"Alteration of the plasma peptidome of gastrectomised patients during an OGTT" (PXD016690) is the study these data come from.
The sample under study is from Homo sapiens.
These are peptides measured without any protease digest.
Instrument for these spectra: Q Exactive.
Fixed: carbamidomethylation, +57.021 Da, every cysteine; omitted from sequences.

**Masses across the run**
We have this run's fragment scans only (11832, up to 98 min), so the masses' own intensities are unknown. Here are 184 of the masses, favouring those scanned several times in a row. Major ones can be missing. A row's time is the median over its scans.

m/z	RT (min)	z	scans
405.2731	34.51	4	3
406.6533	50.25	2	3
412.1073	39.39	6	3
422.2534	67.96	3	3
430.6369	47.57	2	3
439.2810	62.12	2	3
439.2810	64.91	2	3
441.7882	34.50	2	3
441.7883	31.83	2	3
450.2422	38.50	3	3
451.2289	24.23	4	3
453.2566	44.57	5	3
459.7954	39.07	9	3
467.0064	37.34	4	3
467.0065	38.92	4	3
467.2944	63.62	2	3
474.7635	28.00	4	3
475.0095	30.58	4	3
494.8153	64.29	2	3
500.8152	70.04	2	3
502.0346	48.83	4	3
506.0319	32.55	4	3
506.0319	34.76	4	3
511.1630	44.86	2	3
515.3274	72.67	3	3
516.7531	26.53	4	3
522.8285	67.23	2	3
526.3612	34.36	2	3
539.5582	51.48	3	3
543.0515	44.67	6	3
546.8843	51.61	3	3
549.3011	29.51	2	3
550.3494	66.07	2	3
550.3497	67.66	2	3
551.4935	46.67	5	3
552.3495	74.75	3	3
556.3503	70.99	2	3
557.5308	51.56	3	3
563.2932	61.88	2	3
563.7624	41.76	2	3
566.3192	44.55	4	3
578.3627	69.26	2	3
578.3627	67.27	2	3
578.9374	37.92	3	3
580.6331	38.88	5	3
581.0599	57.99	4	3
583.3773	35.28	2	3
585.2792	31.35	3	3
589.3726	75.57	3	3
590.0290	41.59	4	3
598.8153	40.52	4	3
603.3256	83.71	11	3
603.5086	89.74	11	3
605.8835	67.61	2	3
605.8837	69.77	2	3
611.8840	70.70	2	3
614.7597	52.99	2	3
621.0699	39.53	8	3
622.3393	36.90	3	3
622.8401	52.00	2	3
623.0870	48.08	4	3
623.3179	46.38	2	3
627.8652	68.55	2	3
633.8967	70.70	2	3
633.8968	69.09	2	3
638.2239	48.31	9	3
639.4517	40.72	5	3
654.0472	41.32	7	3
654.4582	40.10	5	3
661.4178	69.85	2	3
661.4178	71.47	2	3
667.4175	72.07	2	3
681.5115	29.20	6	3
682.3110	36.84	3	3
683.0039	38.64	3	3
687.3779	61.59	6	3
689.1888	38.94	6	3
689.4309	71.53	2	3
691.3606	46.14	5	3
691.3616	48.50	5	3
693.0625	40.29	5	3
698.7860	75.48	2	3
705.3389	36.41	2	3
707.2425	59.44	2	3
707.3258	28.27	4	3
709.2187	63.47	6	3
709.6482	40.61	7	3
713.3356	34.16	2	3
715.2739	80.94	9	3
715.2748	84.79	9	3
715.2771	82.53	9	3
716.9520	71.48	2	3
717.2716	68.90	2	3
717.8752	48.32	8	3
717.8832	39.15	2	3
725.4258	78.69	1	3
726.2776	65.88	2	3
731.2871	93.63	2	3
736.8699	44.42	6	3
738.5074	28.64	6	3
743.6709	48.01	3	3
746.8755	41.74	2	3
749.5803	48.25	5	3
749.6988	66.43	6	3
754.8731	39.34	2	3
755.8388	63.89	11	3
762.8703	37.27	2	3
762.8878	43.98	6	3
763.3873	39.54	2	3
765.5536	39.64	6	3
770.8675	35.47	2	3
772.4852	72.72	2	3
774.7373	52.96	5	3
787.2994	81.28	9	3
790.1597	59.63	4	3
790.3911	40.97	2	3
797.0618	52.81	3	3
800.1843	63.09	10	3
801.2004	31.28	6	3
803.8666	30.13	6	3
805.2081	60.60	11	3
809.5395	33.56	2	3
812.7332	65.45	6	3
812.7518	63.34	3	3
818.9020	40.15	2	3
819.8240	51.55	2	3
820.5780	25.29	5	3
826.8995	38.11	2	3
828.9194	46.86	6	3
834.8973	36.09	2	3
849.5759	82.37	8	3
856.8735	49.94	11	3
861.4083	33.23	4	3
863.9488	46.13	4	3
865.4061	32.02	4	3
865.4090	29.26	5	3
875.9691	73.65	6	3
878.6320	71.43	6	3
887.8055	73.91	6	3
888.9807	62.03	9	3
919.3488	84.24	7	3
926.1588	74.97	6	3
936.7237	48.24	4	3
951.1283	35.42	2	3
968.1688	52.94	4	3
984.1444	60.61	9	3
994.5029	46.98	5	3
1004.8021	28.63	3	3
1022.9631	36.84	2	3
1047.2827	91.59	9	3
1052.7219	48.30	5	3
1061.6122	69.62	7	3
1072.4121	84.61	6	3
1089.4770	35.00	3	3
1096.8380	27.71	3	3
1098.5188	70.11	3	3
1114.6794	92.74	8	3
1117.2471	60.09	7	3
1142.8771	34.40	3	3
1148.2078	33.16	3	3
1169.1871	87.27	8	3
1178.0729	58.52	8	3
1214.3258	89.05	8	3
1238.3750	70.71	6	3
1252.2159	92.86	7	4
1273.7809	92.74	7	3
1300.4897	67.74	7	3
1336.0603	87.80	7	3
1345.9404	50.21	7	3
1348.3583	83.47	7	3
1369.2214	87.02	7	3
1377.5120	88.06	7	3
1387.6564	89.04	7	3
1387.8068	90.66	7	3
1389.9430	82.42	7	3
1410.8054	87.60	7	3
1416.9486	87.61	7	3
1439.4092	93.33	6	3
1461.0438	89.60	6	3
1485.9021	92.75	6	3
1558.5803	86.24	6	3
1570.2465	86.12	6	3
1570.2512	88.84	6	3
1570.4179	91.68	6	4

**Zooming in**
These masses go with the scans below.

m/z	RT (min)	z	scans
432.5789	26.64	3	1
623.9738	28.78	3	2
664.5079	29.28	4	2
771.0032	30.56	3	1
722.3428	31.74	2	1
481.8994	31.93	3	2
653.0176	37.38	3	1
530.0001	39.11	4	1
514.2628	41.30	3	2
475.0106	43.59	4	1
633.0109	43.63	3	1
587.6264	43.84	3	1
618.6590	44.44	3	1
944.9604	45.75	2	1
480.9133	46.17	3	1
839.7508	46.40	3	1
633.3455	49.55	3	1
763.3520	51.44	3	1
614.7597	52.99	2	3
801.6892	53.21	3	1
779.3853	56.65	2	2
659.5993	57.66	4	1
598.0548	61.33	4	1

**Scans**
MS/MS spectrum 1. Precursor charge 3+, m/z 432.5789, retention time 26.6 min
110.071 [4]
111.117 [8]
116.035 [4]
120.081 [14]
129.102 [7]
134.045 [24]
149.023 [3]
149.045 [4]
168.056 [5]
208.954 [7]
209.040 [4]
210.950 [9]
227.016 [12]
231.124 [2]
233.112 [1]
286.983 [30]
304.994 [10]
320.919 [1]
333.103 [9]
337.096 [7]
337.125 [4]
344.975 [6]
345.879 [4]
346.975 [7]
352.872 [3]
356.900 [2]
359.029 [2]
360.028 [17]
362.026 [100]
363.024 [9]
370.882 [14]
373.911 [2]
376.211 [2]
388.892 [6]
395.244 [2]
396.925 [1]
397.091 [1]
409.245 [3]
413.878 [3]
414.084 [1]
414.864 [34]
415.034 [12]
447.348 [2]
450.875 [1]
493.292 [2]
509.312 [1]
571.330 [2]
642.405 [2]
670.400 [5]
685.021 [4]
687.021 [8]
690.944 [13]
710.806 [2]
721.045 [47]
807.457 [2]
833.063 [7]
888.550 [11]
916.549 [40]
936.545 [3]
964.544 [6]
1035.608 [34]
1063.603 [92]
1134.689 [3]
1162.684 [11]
Peptide: AGKHVPRAVFVD [strong, 90%]
Peak annotations:
ion	m/z
immonium H	110.071
y1-H2O	116.035
b3-H2O^2+	120.081
y1	134.045
y2	233.112
b4-H2O	376.211
b8^2+	409.245
b5	493.292
internal PRAVFV	670.400
a9	888.550
b9	916.549
b10	1063.603
a11	1134.689
b11	1162.684

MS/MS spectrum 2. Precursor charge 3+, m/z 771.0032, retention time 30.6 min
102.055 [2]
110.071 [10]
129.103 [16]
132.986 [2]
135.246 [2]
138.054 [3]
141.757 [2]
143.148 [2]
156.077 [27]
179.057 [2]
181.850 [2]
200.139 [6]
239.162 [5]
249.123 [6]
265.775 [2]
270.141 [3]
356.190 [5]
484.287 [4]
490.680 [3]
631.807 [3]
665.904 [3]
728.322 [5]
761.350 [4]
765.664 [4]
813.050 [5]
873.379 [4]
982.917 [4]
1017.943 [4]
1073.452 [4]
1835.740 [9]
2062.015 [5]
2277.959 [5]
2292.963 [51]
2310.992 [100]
Peptide: EFAKTCVADESAENCDKSLH [strong, 90%]
Peak annotations:
ion	m/z
a1	102.055
immonium H	110.071
y1	156.077
a2	249.123
y3	356.190
y4	484.287
y7	873.379
y18^2+	1017.943
y9	1073.452
y16	1835.740
p	2310.992

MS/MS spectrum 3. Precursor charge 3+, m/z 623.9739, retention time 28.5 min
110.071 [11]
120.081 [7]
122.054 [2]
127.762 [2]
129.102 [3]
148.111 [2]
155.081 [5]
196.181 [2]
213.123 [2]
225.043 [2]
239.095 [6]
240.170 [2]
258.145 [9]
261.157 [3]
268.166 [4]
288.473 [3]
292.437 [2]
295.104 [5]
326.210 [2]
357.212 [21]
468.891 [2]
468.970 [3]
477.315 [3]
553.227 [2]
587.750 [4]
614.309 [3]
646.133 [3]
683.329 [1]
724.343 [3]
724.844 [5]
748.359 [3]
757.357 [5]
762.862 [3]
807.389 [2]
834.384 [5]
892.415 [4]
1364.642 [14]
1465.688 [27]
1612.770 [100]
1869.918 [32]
Peptide: SGIFTNTKESSSHHPGIA [strong, 90%]
Peak annotations:
ion	m/z
immonium H	110.071
immonium F	120.081
internal PG	155.081
b3	258.145
internal IF	261.157
internal PGI	268.166
y4	357.212
y14-H2O^2+	724.343
y14-NH3^2+	724.844
b14-H2O^2+	748.359
b14^2+	757.357
b16^2+	834.384
y9	892.415
y13	1364.642
y14	1465.688
y15	1612.770

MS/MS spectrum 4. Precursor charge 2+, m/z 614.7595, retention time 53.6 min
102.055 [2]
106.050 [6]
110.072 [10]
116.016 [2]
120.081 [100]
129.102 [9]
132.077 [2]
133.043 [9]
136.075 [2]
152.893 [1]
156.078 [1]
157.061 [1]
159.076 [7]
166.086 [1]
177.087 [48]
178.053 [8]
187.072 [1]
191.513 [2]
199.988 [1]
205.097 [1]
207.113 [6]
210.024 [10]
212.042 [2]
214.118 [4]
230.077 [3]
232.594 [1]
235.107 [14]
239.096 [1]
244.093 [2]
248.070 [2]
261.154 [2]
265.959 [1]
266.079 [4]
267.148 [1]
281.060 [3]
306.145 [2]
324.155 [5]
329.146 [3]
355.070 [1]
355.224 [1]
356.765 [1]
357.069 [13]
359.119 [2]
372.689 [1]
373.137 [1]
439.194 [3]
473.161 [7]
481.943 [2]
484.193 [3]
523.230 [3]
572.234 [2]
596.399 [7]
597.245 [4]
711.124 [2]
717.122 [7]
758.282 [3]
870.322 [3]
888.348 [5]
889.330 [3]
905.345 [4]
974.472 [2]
Peptide: unknown

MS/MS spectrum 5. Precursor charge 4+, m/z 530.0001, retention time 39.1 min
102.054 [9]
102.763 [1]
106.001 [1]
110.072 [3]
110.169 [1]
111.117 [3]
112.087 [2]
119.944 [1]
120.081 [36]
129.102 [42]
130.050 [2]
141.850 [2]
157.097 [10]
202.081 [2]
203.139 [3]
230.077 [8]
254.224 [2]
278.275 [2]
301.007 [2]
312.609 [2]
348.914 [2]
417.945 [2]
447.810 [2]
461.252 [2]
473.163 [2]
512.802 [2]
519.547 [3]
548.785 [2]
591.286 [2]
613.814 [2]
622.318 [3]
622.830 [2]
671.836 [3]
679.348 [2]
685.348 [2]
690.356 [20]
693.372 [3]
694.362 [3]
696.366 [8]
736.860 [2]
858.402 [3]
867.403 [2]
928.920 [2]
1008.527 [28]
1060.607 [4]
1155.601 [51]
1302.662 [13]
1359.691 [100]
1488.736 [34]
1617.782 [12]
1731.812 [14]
Peptide: GVNDNEEGFFSARGHRPLD [very strong, 99%]
Peak annotations:
ion	m/z
immonium E	102.054
immonium H	110.072
immonium R-NH3	112.087
immonium F	120.081
a2	129.102
b2	157.097
internal ND-CO	202.081
internal ND	230.077
y8^2+	461.252
internal NDNE	473.163
y12-NH3^2+	671.836
y6	694.362
y9	1008.527
y10	1155.601
y11	1302.662
y12	1359.691
y13	1488.736
y14	1617.782
y15	1731.812

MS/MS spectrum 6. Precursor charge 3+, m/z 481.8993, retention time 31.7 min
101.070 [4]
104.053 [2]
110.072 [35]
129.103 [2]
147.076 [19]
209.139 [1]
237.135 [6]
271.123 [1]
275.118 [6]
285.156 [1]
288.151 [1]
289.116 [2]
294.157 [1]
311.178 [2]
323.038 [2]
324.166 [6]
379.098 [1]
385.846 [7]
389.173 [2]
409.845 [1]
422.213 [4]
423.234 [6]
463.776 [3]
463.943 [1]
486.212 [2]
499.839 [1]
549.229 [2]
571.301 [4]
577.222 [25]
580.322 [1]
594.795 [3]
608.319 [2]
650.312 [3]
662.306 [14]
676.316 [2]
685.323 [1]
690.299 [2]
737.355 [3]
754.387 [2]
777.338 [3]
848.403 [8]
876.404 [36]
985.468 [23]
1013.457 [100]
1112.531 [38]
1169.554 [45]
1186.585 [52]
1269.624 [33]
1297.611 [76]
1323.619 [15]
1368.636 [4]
Peptide: MRECISVHVGQAG [very strong, 99%]
Peak annotations:
ion	m/z
immonium Q	101.070
immonium M	104.053
immonium H	110.072
y2	147.076
internal VH-CO	209.139
internal VH	237.135
b2-NH3	271.123
internal VGQ	285.156
b2	288.151
b4^2+	289.116
internal HVG	294.157
internal SVH	324.166
b6^2+	389.173
internal HVGQ	422.213
internal SVHV	423.234
a4	549.229
b4	577.222
a5	662.306
b12-NH3^2+	676.316
b5	690.299
y8-NH3	737.355
y8	754.387
b6	777.338
b7	876.404
a8	985.468
b8	1013.457
b9	1112.531
b10	1169.554
a11	1269.624
b11	1297.611
b12	1368.636

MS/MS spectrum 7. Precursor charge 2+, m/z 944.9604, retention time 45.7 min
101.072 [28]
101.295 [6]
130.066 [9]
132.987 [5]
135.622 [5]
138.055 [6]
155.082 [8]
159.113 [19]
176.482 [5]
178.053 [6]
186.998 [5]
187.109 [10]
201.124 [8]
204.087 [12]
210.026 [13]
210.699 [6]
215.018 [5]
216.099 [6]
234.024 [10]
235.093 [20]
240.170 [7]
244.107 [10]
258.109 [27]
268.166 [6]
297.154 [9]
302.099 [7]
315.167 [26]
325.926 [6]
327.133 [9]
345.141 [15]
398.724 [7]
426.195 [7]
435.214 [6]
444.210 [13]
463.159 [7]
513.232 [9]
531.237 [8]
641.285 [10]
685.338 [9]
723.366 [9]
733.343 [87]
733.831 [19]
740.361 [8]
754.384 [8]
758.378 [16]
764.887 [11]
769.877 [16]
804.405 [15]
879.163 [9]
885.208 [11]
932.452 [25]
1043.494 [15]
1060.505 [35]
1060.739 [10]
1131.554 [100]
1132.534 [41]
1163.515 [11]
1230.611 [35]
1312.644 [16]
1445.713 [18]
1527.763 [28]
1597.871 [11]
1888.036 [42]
Peptide: SVQESQVAQQARGWVTD [very strong, 99%]
Peak annotations:
ion	m/z
immonium Q	101.072
a2	159.113
b2	187.109
internal VT	201.124
internal SQ	216.099
y2	235.093
internal GW	244.107
internal QE	258.109
b3-H2O	297.154
b3	315.167
internal QES-H2O	327.133
internal QES	345.141
b4-H2O	426.195
b4	444.210
b5-H2O	513.232
b5	531.237
b6-H2O	641.285
b13^2+	685.338
y13^2+	723.366
b7-H2O	740.361
b7	758.378
b14-NH3^2+	769.877
y7	804.405
y8	932.452
y9-NH3	1043.494
y9	1060.505
y10	1131.554
y11	1230.611
b12	1312.644
y13	1445.713

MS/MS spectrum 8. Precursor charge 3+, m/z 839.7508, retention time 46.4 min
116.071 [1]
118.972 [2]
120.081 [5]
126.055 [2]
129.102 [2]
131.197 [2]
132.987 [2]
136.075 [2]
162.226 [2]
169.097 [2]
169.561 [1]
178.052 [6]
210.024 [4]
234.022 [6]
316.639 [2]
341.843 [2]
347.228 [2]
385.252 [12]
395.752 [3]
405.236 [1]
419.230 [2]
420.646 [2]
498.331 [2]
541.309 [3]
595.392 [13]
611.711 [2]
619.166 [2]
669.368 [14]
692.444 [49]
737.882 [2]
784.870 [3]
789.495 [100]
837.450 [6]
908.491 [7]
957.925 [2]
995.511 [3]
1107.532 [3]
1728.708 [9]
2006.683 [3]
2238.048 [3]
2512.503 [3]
Peptide: IVRGDQPAASGDSDDDEPPPLPRL [strong, 90%]
Peak annotations:
ion	m/z
internal PA	169.097
y3	385.252
b8^2+	419.230
y4	498.331
b5	541.309
y5	595.392
b6	669.368
y6	692.444
y7	789.495
b8	837.450
b9	908.491
b10	995.511
b17	1728.708

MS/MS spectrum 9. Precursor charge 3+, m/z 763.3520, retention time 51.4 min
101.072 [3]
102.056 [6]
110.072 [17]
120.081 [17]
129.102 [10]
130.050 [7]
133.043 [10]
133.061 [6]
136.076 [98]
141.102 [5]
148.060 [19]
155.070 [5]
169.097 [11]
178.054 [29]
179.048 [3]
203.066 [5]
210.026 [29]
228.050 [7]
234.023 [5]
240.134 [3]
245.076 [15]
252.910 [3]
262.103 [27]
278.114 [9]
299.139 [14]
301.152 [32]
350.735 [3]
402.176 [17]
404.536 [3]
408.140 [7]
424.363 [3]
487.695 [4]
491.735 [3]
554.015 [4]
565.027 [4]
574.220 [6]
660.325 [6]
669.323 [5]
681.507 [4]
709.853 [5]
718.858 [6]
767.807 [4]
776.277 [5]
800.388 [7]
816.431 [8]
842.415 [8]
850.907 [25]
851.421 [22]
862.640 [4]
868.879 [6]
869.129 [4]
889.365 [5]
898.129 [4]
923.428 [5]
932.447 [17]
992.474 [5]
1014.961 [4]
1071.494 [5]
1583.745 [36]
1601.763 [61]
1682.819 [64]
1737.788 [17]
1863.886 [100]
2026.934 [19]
Peptide: TYHGDSDLQLDRISVYYNE [very strong, 99%]
Peak annotations:
ion	m/z
immonium Q	101.072
immonium E	102.056
immonium H	110.072
y1-H2O	130.050
immonium Y	136.076
y1	148.060
internal DS	203.066
y2-NH3	245.076
y2	262.103
internal YN	278.114
b3	402.176
y3-NH3	408.140
b5	574.220
b7	776.277
b15-NH3^2+	842.415
b15^2+	850.907
b8	889.365
b16-H2O^2+	923.428
b16^2+	932.447
b14-H2O	1583.745
b14	1601.763
b15-H2O	1682.819
b16	1863.886
b17	2026.934

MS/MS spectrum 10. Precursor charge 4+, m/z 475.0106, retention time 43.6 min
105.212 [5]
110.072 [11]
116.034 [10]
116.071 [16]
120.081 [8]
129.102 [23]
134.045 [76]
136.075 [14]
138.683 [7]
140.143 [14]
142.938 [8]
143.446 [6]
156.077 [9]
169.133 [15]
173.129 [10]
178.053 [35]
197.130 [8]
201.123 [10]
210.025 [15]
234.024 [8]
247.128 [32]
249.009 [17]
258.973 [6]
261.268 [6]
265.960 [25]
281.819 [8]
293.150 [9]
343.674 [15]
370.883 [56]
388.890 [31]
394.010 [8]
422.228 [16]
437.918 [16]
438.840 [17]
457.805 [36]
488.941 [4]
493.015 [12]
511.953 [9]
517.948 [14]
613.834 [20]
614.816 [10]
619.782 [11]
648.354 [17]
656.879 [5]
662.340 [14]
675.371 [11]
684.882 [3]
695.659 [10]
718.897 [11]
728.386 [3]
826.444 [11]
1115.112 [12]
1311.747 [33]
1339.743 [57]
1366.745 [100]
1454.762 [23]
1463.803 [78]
Peptide: ARGHYTIGKEIIDPVLD [very strong, 99%]
Peak annotations:
ion	m/z
immonium H	110.072
y1-H2O	116.034
y1	134.045
immonium Y	136.075
y2	247.128
b5^2+	293.150
b6^2+	343.674
b4	422.228
b14^3+	517.948
b11^2+	613.834
y12-NH3^2+	648.354
y12^2+	656.879
b13-H2O^2+	718.897
y15-H2O^2+	826.444
a12	1311.747
b12	1339.743
b13	1454.762

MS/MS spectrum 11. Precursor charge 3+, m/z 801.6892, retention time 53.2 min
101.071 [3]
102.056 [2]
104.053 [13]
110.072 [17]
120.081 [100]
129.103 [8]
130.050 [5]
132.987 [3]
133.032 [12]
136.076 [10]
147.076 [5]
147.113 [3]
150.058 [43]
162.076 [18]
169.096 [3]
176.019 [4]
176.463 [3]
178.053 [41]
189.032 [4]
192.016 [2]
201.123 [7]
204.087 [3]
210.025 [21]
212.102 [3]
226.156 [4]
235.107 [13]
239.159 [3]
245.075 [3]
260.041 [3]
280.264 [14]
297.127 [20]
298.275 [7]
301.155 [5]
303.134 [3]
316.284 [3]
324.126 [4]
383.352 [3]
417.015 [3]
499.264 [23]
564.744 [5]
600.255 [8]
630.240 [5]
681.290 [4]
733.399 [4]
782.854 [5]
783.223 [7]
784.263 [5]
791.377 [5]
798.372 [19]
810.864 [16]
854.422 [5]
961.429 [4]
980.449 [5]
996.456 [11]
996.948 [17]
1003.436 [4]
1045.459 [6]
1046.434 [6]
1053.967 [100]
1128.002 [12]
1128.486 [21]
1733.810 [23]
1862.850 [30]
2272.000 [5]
Peptide: DRNLPSDSQDLGQHGLEEDFM [strong, 90%]
Peak annotations:
ion	m/z
immonium Q	101.071
immonium E	102.056
immonium M	104.053
immonium H	110.072
immonium F	120.081
y1	150.058
internal ED	245.075
y2	297.127
b4	499.264
b10^2+	564.744
b7	798.372
b15^2+	810.864
b18^2+	996.456
b19-NH3^2+	1045.459
b19^2+	1053.967
b10	1128.486
b16	1733.810
b17	1862.850

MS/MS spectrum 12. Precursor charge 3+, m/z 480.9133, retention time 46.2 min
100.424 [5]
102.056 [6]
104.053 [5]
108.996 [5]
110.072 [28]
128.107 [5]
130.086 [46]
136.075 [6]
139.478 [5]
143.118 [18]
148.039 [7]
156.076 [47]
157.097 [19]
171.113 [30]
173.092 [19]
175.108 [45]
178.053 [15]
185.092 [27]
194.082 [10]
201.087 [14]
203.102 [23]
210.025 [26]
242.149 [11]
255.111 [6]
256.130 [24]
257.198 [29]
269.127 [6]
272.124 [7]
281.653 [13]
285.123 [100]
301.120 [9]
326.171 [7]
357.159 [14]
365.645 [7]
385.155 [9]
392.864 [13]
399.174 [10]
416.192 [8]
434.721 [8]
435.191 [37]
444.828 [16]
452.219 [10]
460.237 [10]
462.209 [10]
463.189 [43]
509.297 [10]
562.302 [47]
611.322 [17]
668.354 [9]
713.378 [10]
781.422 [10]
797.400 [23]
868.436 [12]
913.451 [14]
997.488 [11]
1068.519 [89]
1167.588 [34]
Peptide: TTAVAEAWARLDH [very strong, 99%]
Peak annotations:
ion	m/z
immonium E	102.056
immonium H	110.072
y1	156.076
a2	175.108
b2-H2O	185.092
b2	203.102
internal AVA	242.149
b3-H2O	256.130
internal AEA	272.124
y7^2+	434.721
y5	611.322
y6	797.400
y7	868.436
y8	997.488
y9	1068.519
y10	1167.588

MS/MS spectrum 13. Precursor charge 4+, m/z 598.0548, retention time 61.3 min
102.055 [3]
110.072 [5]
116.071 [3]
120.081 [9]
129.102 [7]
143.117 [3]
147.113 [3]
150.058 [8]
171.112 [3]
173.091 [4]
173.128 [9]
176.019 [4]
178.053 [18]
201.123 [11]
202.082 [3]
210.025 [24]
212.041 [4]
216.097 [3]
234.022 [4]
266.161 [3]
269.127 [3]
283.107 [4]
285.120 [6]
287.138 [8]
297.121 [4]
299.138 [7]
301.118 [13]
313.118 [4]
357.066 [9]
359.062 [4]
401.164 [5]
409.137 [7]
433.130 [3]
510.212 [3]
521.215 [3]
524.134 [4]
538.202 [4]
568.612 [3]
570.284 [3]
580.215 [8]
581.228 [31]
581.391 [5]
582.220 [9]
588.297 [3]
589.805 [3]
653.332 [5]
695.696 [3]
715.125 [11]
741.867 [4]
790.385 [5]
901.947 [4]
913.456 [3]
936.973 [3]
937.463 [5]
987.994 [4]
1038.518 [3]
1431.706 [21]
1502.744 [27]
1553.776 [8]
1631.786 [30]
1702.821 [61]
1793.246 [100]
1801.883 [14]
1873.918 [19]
Peptide: LSNTTAVAEAWARLDHKFDLM [very strong, 99%]
Peak annotations:
ion	m/z
immonium E	102.055
immonium H	110.072
immonium F	120.081
y1	150.058
a2	173.128
b2	201.123
b6-H2O	570.284
b6	588.297
y5	653.332
y6	790.385
y16^2+	936.973
y11	1431.706
y12	1502.744
y13	1631.786
y14	1702.821
y15	1801.883

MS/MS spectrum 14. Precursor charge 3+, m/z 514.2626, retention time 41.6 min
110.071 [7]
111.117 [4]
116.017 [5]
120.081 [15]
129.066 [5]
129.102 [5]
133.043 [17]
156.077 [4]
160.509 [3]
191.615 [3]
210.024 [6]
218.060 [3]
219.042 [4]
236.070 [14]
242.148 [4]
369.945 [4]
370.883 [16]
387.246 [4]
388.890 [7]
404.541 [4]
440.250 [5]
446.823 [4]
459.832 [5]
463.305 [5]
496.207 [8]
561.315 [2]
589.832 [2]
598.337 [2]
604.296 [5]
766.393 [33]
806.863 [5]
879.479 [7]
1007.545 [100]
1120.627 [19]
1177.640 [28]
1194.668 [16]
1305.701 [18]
Peptide: MREIVHIQIGQCG [very strong, 99%]
Peak annotations:
ion	m/z
immonium H	110.071
immonium C(cam)	133.043
y2-H2O	218.060
y2	236.070
internal IQ	242.148
b7^2+	440.250
b6	766.393
b7	879.479
b8	1007.545
b9	1120.627
b10	1177.640
b11	1305.701

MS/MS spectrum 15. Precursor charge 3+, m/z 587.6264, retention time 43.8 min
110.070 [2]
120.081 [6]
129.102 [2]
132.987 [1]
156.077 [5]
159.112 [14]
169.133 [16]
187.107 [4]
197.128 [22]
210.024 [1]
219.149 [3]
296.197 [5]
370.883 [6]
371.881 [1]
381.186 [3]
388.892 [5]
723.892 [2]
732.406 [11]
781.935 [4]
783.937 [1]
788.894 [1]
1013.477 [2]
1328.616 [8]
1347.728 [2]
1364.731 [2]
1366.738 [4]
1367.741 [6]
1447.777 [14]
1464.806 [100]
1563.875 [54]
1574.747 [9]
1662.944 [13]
Peptide: SVFVDSLTKATCAPQH [strong, 90%]
Peak annotations:
ion	m/z
immonium H	110.070
immonium F	120.081
y1	156.077
a2	159.112
b2	187.107
y3	381.186
y9	1013.477
y12	1328.616
y14	1574.747

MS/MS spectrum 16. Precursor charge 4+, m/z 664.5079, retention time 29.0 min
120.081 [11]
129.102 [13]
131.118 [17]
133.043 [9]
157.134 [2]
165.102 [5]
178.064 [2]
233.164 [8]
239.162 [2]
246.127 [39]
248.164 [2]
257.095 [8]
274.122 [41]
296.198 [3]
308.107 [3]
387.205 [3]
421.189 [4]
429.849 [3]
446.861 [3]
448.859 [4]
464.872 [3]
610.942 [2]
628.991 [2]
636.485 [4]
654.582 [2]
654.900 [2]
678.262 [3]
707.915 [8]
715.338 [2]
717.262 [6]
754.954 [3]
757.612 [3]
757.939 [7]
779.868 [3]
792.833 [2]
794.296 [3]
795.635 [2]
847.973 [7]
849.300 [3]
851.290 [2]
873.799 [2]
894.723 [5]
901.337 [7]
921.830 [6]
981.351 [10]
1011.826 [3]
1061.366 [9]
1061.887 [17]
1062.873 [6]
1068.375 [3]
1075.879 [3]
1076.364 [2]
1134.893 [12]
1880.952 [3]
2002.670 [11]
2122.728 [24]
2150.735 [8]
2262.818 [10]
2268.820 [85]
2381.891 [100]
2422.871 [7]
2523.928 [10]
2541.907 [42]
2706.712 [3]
Peptide: ICIFCCGCCHRSKCGMCCKT [strong, 90%]
Peak annotations:
ion	m/z
immonium F	120.081
immonium C(cam)	133.043
a2	246.127
y2	248.164
b2	274.122
internal FC	308.107
b3	387.205
internal CIF	421.189
y10^3+	429.849
y15^3+	654.582
y16^3+	707.915
y12^2+	792.833
y19^3+	847.973
y14^2+	901.337
y15^2+	981.351
y16^2+	1061.366
y17^2+	1134.893
y17	2268.820
y18	2381.891
y19-H2O	2523.928
y19	2541.907

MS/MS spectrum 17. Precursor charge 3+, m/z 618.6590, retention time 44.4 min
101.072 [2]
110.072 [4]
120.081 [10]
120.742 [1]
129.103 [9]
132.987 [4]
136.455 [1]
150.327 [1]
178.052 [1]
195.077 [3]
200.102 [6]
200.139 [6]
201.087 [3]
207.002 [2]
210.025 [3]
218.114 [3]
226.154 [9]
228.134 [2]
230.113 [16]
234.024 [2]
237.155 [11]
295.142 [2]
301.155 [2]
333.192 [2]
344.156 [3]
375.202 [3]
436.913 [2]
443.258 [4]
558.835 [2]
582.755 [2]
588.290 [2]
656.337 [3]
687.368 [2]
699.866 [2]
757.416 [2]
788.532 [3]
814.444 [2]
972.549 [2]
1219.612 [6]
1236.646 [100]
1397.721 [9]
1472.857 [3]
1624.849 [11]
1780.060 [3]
Peptide: TQNIFFMSKVTNPKQA [strong, 90%]
Peak annotations:
ion	m/z
immonium Q	101.072
immonium F	120.081
y2-H2O	200.102
y2-NH3	201.087
y2	218.114
b2	230.113
b3	344.156
internal NIF	375.202
y4	443.258
y7	757.416
y9	972.549
y12	1397.721
y14	1624.849

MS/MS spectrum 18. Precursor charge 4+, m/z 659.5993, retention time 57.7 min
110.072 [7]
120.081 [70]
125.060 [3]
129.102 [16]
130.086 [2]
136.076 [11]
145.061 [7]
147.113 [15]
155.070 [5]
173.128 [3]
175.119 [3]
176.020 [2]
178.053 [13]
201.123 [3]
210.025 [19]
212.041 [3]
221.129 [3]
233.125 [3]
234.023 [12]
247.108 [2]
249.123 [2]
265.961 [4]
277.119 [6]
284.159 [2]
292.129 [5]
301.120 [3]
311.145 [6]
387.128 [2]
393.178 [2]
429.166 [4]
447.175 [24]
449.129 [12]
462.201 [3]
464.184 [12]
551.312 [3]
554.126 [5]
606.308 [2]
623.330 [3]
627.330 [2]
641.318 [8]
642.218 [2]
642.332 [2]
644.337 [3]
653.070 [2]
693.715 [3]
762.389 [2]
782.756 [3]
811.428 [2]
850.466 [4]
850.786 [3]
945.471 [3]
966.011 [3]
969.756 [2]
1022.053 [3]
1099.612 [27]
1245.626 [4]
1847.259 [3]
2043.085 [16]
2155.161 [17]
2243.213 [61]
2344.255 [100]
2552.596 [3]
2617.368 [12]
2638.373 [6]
Peptide: SGFTSLLMERLSVDYGKKSKLEF [strong, 90%]
Peak annotations:
ion	m/z
immonium F	120.081
immonium Y	136.076
b2	145.061
internal SL-CO	173.128
internal SL	201.123
internal FT-CO	221.129
internal FT	249.123
y2-H2O	277.119
b3	292.129
b4	393.178
b5-H2O	462.201
y5-NH3	606.308
y17^2+	1022.053
y9	1099.612
y17	2043.085
y19	2243.213
y20	2344.255

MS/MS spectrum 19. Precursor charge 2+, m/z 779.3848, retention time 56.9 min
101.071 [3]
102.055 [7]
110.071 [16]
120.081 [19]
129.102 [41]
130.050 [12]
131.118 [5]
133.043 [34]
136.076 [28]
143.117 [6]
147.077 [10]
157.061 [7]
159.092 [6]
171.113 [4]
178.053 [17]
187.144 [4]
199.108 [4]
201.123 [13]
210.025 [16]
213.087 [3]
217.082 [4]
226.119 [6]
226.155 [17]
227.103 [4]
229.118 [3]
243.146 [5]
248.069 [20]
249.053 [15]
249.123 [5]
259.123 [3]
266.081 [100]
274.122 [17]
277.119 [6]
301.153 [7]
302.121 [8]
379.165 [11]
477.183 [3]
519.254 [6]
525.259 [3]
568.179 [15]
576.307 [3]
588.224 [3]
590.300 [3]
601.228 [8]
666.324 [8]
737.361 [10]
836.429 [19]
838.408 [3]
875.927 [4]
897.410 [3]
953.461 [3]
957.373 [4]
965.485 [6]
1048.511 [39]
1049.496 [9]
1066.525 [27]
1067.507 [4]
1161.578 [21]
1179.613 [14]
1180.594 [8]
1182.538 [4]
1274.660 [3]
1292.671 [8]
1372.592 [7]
Peptide: FENKFAVETLICS [very strong, 99%]
Peak annotations:
ion	m/z
immonium E	102.055
immonium F	120.081
immonium C(cam)	133.043
internal AV-CO	143.117
internal AV	171.113
internal VE-CO	201.123
internal VE	229.118
internal NK	243.146
y2-H2O	248.069
a2	249.123
y2	266.081
internal IC	274.122
b2	277.119
y3	379.165
b4	519.254
b9-NH3^2+	525.259
b10^2+	590.300
b5	666.324
b6	737.361
b7	836.429
b8	965.485
b9-H2O	1048.511
b9-NH3	1049.496
b9	1066.525
b10-H2O	1161.578
b10	1179.613
b11-H2O	1274.660
b11	1292.671

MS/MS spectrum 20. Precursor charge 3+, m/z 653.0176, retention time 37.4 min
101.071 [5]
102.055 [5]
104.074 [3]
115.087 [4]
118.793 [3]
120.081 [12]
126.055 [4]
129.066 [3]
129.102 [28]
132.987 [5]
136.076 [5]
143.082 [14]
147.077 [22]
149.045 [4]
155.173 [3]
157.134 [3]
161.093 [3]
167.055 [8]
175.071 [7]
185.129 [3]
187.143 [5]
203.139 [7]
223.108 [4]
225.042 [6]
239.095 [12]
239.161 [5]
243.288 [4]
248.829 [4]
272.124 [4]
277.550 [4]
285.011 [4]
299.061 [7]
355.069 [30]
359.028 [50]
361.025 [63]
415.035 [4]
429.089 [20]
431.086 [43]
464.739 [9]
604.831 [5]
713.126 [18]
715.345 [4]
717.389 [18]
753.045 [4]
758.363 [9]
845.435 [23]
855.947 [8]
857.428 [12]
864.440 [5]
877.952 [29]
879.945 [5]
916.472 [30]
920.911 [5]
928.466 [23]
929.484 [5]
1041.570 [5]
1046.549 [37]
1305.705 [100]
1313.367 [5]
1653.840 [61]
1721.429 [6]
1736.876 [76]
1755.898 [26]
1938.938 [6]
Peptide: AAETEKQVALAQGRAETLA [very strong, 99%]
Peak annotations:
ion	m/z
immonium Q	101.071
immonium E	102.055
a2	115.087
b2	143.082
y2-H2O	185.129
y2	203.139
b3	272.124
b9^2+	464.739
y7	717.389
b7	758.363
y8	845.435
b8	857.428
b17^2+	877.952
y9	916.472
b9	928.466
b10	1041.570
b16	1653.840
b17-H2O	1736.876

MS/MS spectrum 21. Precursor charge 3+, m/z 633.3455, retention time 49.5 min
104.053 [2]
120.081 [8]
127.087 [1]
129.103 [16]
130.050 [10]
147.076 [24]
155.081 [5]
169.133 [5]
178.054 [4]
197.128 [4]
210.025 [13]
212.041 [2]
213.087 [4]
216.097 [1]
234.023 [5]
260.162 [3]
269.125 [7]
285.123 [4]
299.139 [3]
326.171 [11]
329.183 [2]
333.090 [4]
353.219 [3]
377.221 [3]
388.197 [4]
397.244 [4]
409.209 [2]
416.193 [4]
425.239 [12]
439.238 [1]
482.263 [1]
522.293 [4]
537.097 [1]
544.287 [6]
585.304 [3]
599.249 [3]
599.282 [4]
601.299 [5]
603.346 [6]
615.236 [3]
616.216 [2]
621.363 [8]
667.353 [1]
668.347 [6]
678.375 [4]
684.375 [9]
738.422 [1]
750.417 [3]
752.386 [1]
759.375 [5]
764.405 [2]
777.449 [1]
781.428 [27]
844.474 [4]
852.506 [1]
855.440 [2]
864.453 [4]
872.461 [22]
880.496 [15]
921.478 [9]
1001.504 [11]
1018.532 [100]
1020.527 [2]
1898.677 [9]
Peptide: MKPVPDLVPGNFKSQLQ [very strong, 98%]
Peak annotations:
ion	m/z
immonium M	104.053
immonium F	120.081
internal PG-CO	127.087
y1-NH3	130.050
y1	147.076
internal PG	155.081
internal PV-CO	169.133
internal PV	197.128
internal PD	213.087
internal SQ	216.097
y2	260.162
internal PGN	269.125
internal PDL	326.171
internal SQL	329.183
internal PVPD	409.209
internal PGNF	416.193
internal VPDL	425.239
b4-NH3	439.238
internal PVPDL	522.293
internal PGNFK	544.287
y5	603.346
internal PVPDLV	621.363
b6	668.347
y6	750.417
b7-NH3	764.405
b7	781.428
a8	852.506
y7	864.453
b8	880.496
y8	921.478
y9-NH3	1001.504
y9	1018.532

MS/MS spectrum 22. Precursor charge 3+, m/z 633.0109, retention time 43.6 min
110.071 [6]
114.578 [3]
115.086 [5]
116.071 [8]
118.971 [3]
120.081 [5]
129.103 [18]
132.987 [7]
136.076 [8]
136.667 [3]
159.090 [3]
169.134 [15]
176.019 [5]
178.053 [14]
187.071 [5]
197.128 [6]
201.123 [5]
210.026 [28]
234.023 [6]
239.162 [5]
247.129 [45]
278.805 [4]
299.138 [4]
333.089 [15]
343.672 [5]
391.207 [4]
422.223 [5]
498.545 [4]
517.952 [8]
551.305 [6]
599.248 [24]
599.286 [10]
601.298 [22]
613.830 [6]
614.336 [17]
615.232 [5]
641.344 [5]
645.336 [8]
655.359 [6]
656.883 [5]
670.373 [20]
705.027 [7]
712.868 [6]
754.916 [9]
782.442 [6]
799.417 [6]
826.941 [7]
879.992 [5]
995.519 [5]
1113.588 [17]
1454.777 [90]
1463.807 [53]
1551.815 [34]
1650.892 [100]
Same neutral mass as scan 10, at another charge and at about the same time. Shared peaks include that scan's b4, b6^2+, b11^2+, b13, y2 and y12^2+.
Peptide: ARGHYTIGKEIIDPVLD [very strong, 99%]
Peak annotations:
ion	m/z
immonium H	110.071
b2^2+	114.578
immonium Y	136.076
internal PV-CO	169.134
internal PV	197.128
y2	247.129
b6^2+	343.672
b7-H2O^2+	391.207
b4	422.223
b11^2+	613.830
y12^2+	656.883
b12^2+	670.373
b7	799.417
y15-NH3^2+	826.941
b10	1113.588
b13	1454.777
b14	1551.815
b15	1650.892

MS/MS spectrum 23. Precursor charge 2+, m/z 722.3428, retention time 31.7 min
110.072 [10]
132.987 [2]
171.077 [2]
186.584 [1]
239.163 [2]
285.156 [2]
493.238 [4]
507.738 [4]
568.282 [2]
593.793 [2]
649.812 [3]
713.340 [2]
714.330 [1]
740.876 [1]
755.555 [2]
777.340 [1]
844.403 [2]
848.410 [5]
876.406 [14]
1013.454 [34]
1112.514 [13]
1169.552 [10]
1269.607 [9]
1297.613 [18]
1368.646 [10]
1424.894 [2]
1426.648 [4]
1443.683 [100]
Same neutral mass as scan 6, at another charge and at about the same time. The peaks in common include that scan's b6, b7, b8, b10, b11 and b12.
Peptide: MRECISVHVGQAG [very strong, 99%]
Peak annotations:
ion	m/z
immonium H	110.072
internal VGQ	285.156
y6	568.282
p-H2O^2+	713.340
b6	777.340
a7	848.410
b7	876.406
b8	1013.454
b10	1169.552
a11	1269.607
b11	1297.613
b12	1368.646
p	1443.683

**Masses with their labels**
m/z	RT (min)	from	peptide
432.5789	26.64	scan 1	AGKHVPRAVFVD
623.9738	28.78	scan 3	SGIFTNTKESSSHHPGIA
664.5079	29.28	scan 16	ICIFCCGCCHRSKCGMCCKT
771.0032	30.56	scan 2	EFAKTCVADESAENCDKSLH
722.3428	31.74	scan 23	MRECISVHVGQAG
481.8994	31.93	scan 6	MRECISVHVGQAG
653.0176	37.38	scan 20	AAETEKQVALAQGRAETLA
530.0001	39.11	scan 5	GVNDNEEGFFSARGHRPLD
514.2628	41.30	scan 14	MREIVHIQIGQCG
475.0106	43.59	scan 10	ARGHYTIGKEIIDPVLD
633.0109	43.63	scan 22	ARGHYTIGKEIIDPVLD
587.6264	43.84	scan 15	SVFVDSLTKATCAPQH
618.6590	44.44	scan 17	TQNIFFMSKVTNPKQA
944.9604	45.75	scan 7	SVQESQVAQQARGWVTD
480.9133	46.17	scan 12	TTAVAEAWARLDH
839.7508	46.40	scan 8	IVRGDQPAASGDSDDDEPPPLPRL
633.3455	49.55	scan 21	MKPVPDLVPGNFKSQLQ
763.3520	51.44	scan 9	TYHGDSDLQLDRISVYYNE
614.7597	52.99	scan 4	not assigned
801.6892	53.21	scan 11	DRNLPSDSQDLGQHGLEEDFM
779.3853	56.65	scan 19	FENKFAVETLICS
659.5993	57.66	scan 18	SGFTSLLMERLSVDYGKKSKLEF
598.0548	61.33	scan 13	LSNTTAVAEAWARLDHKFDLM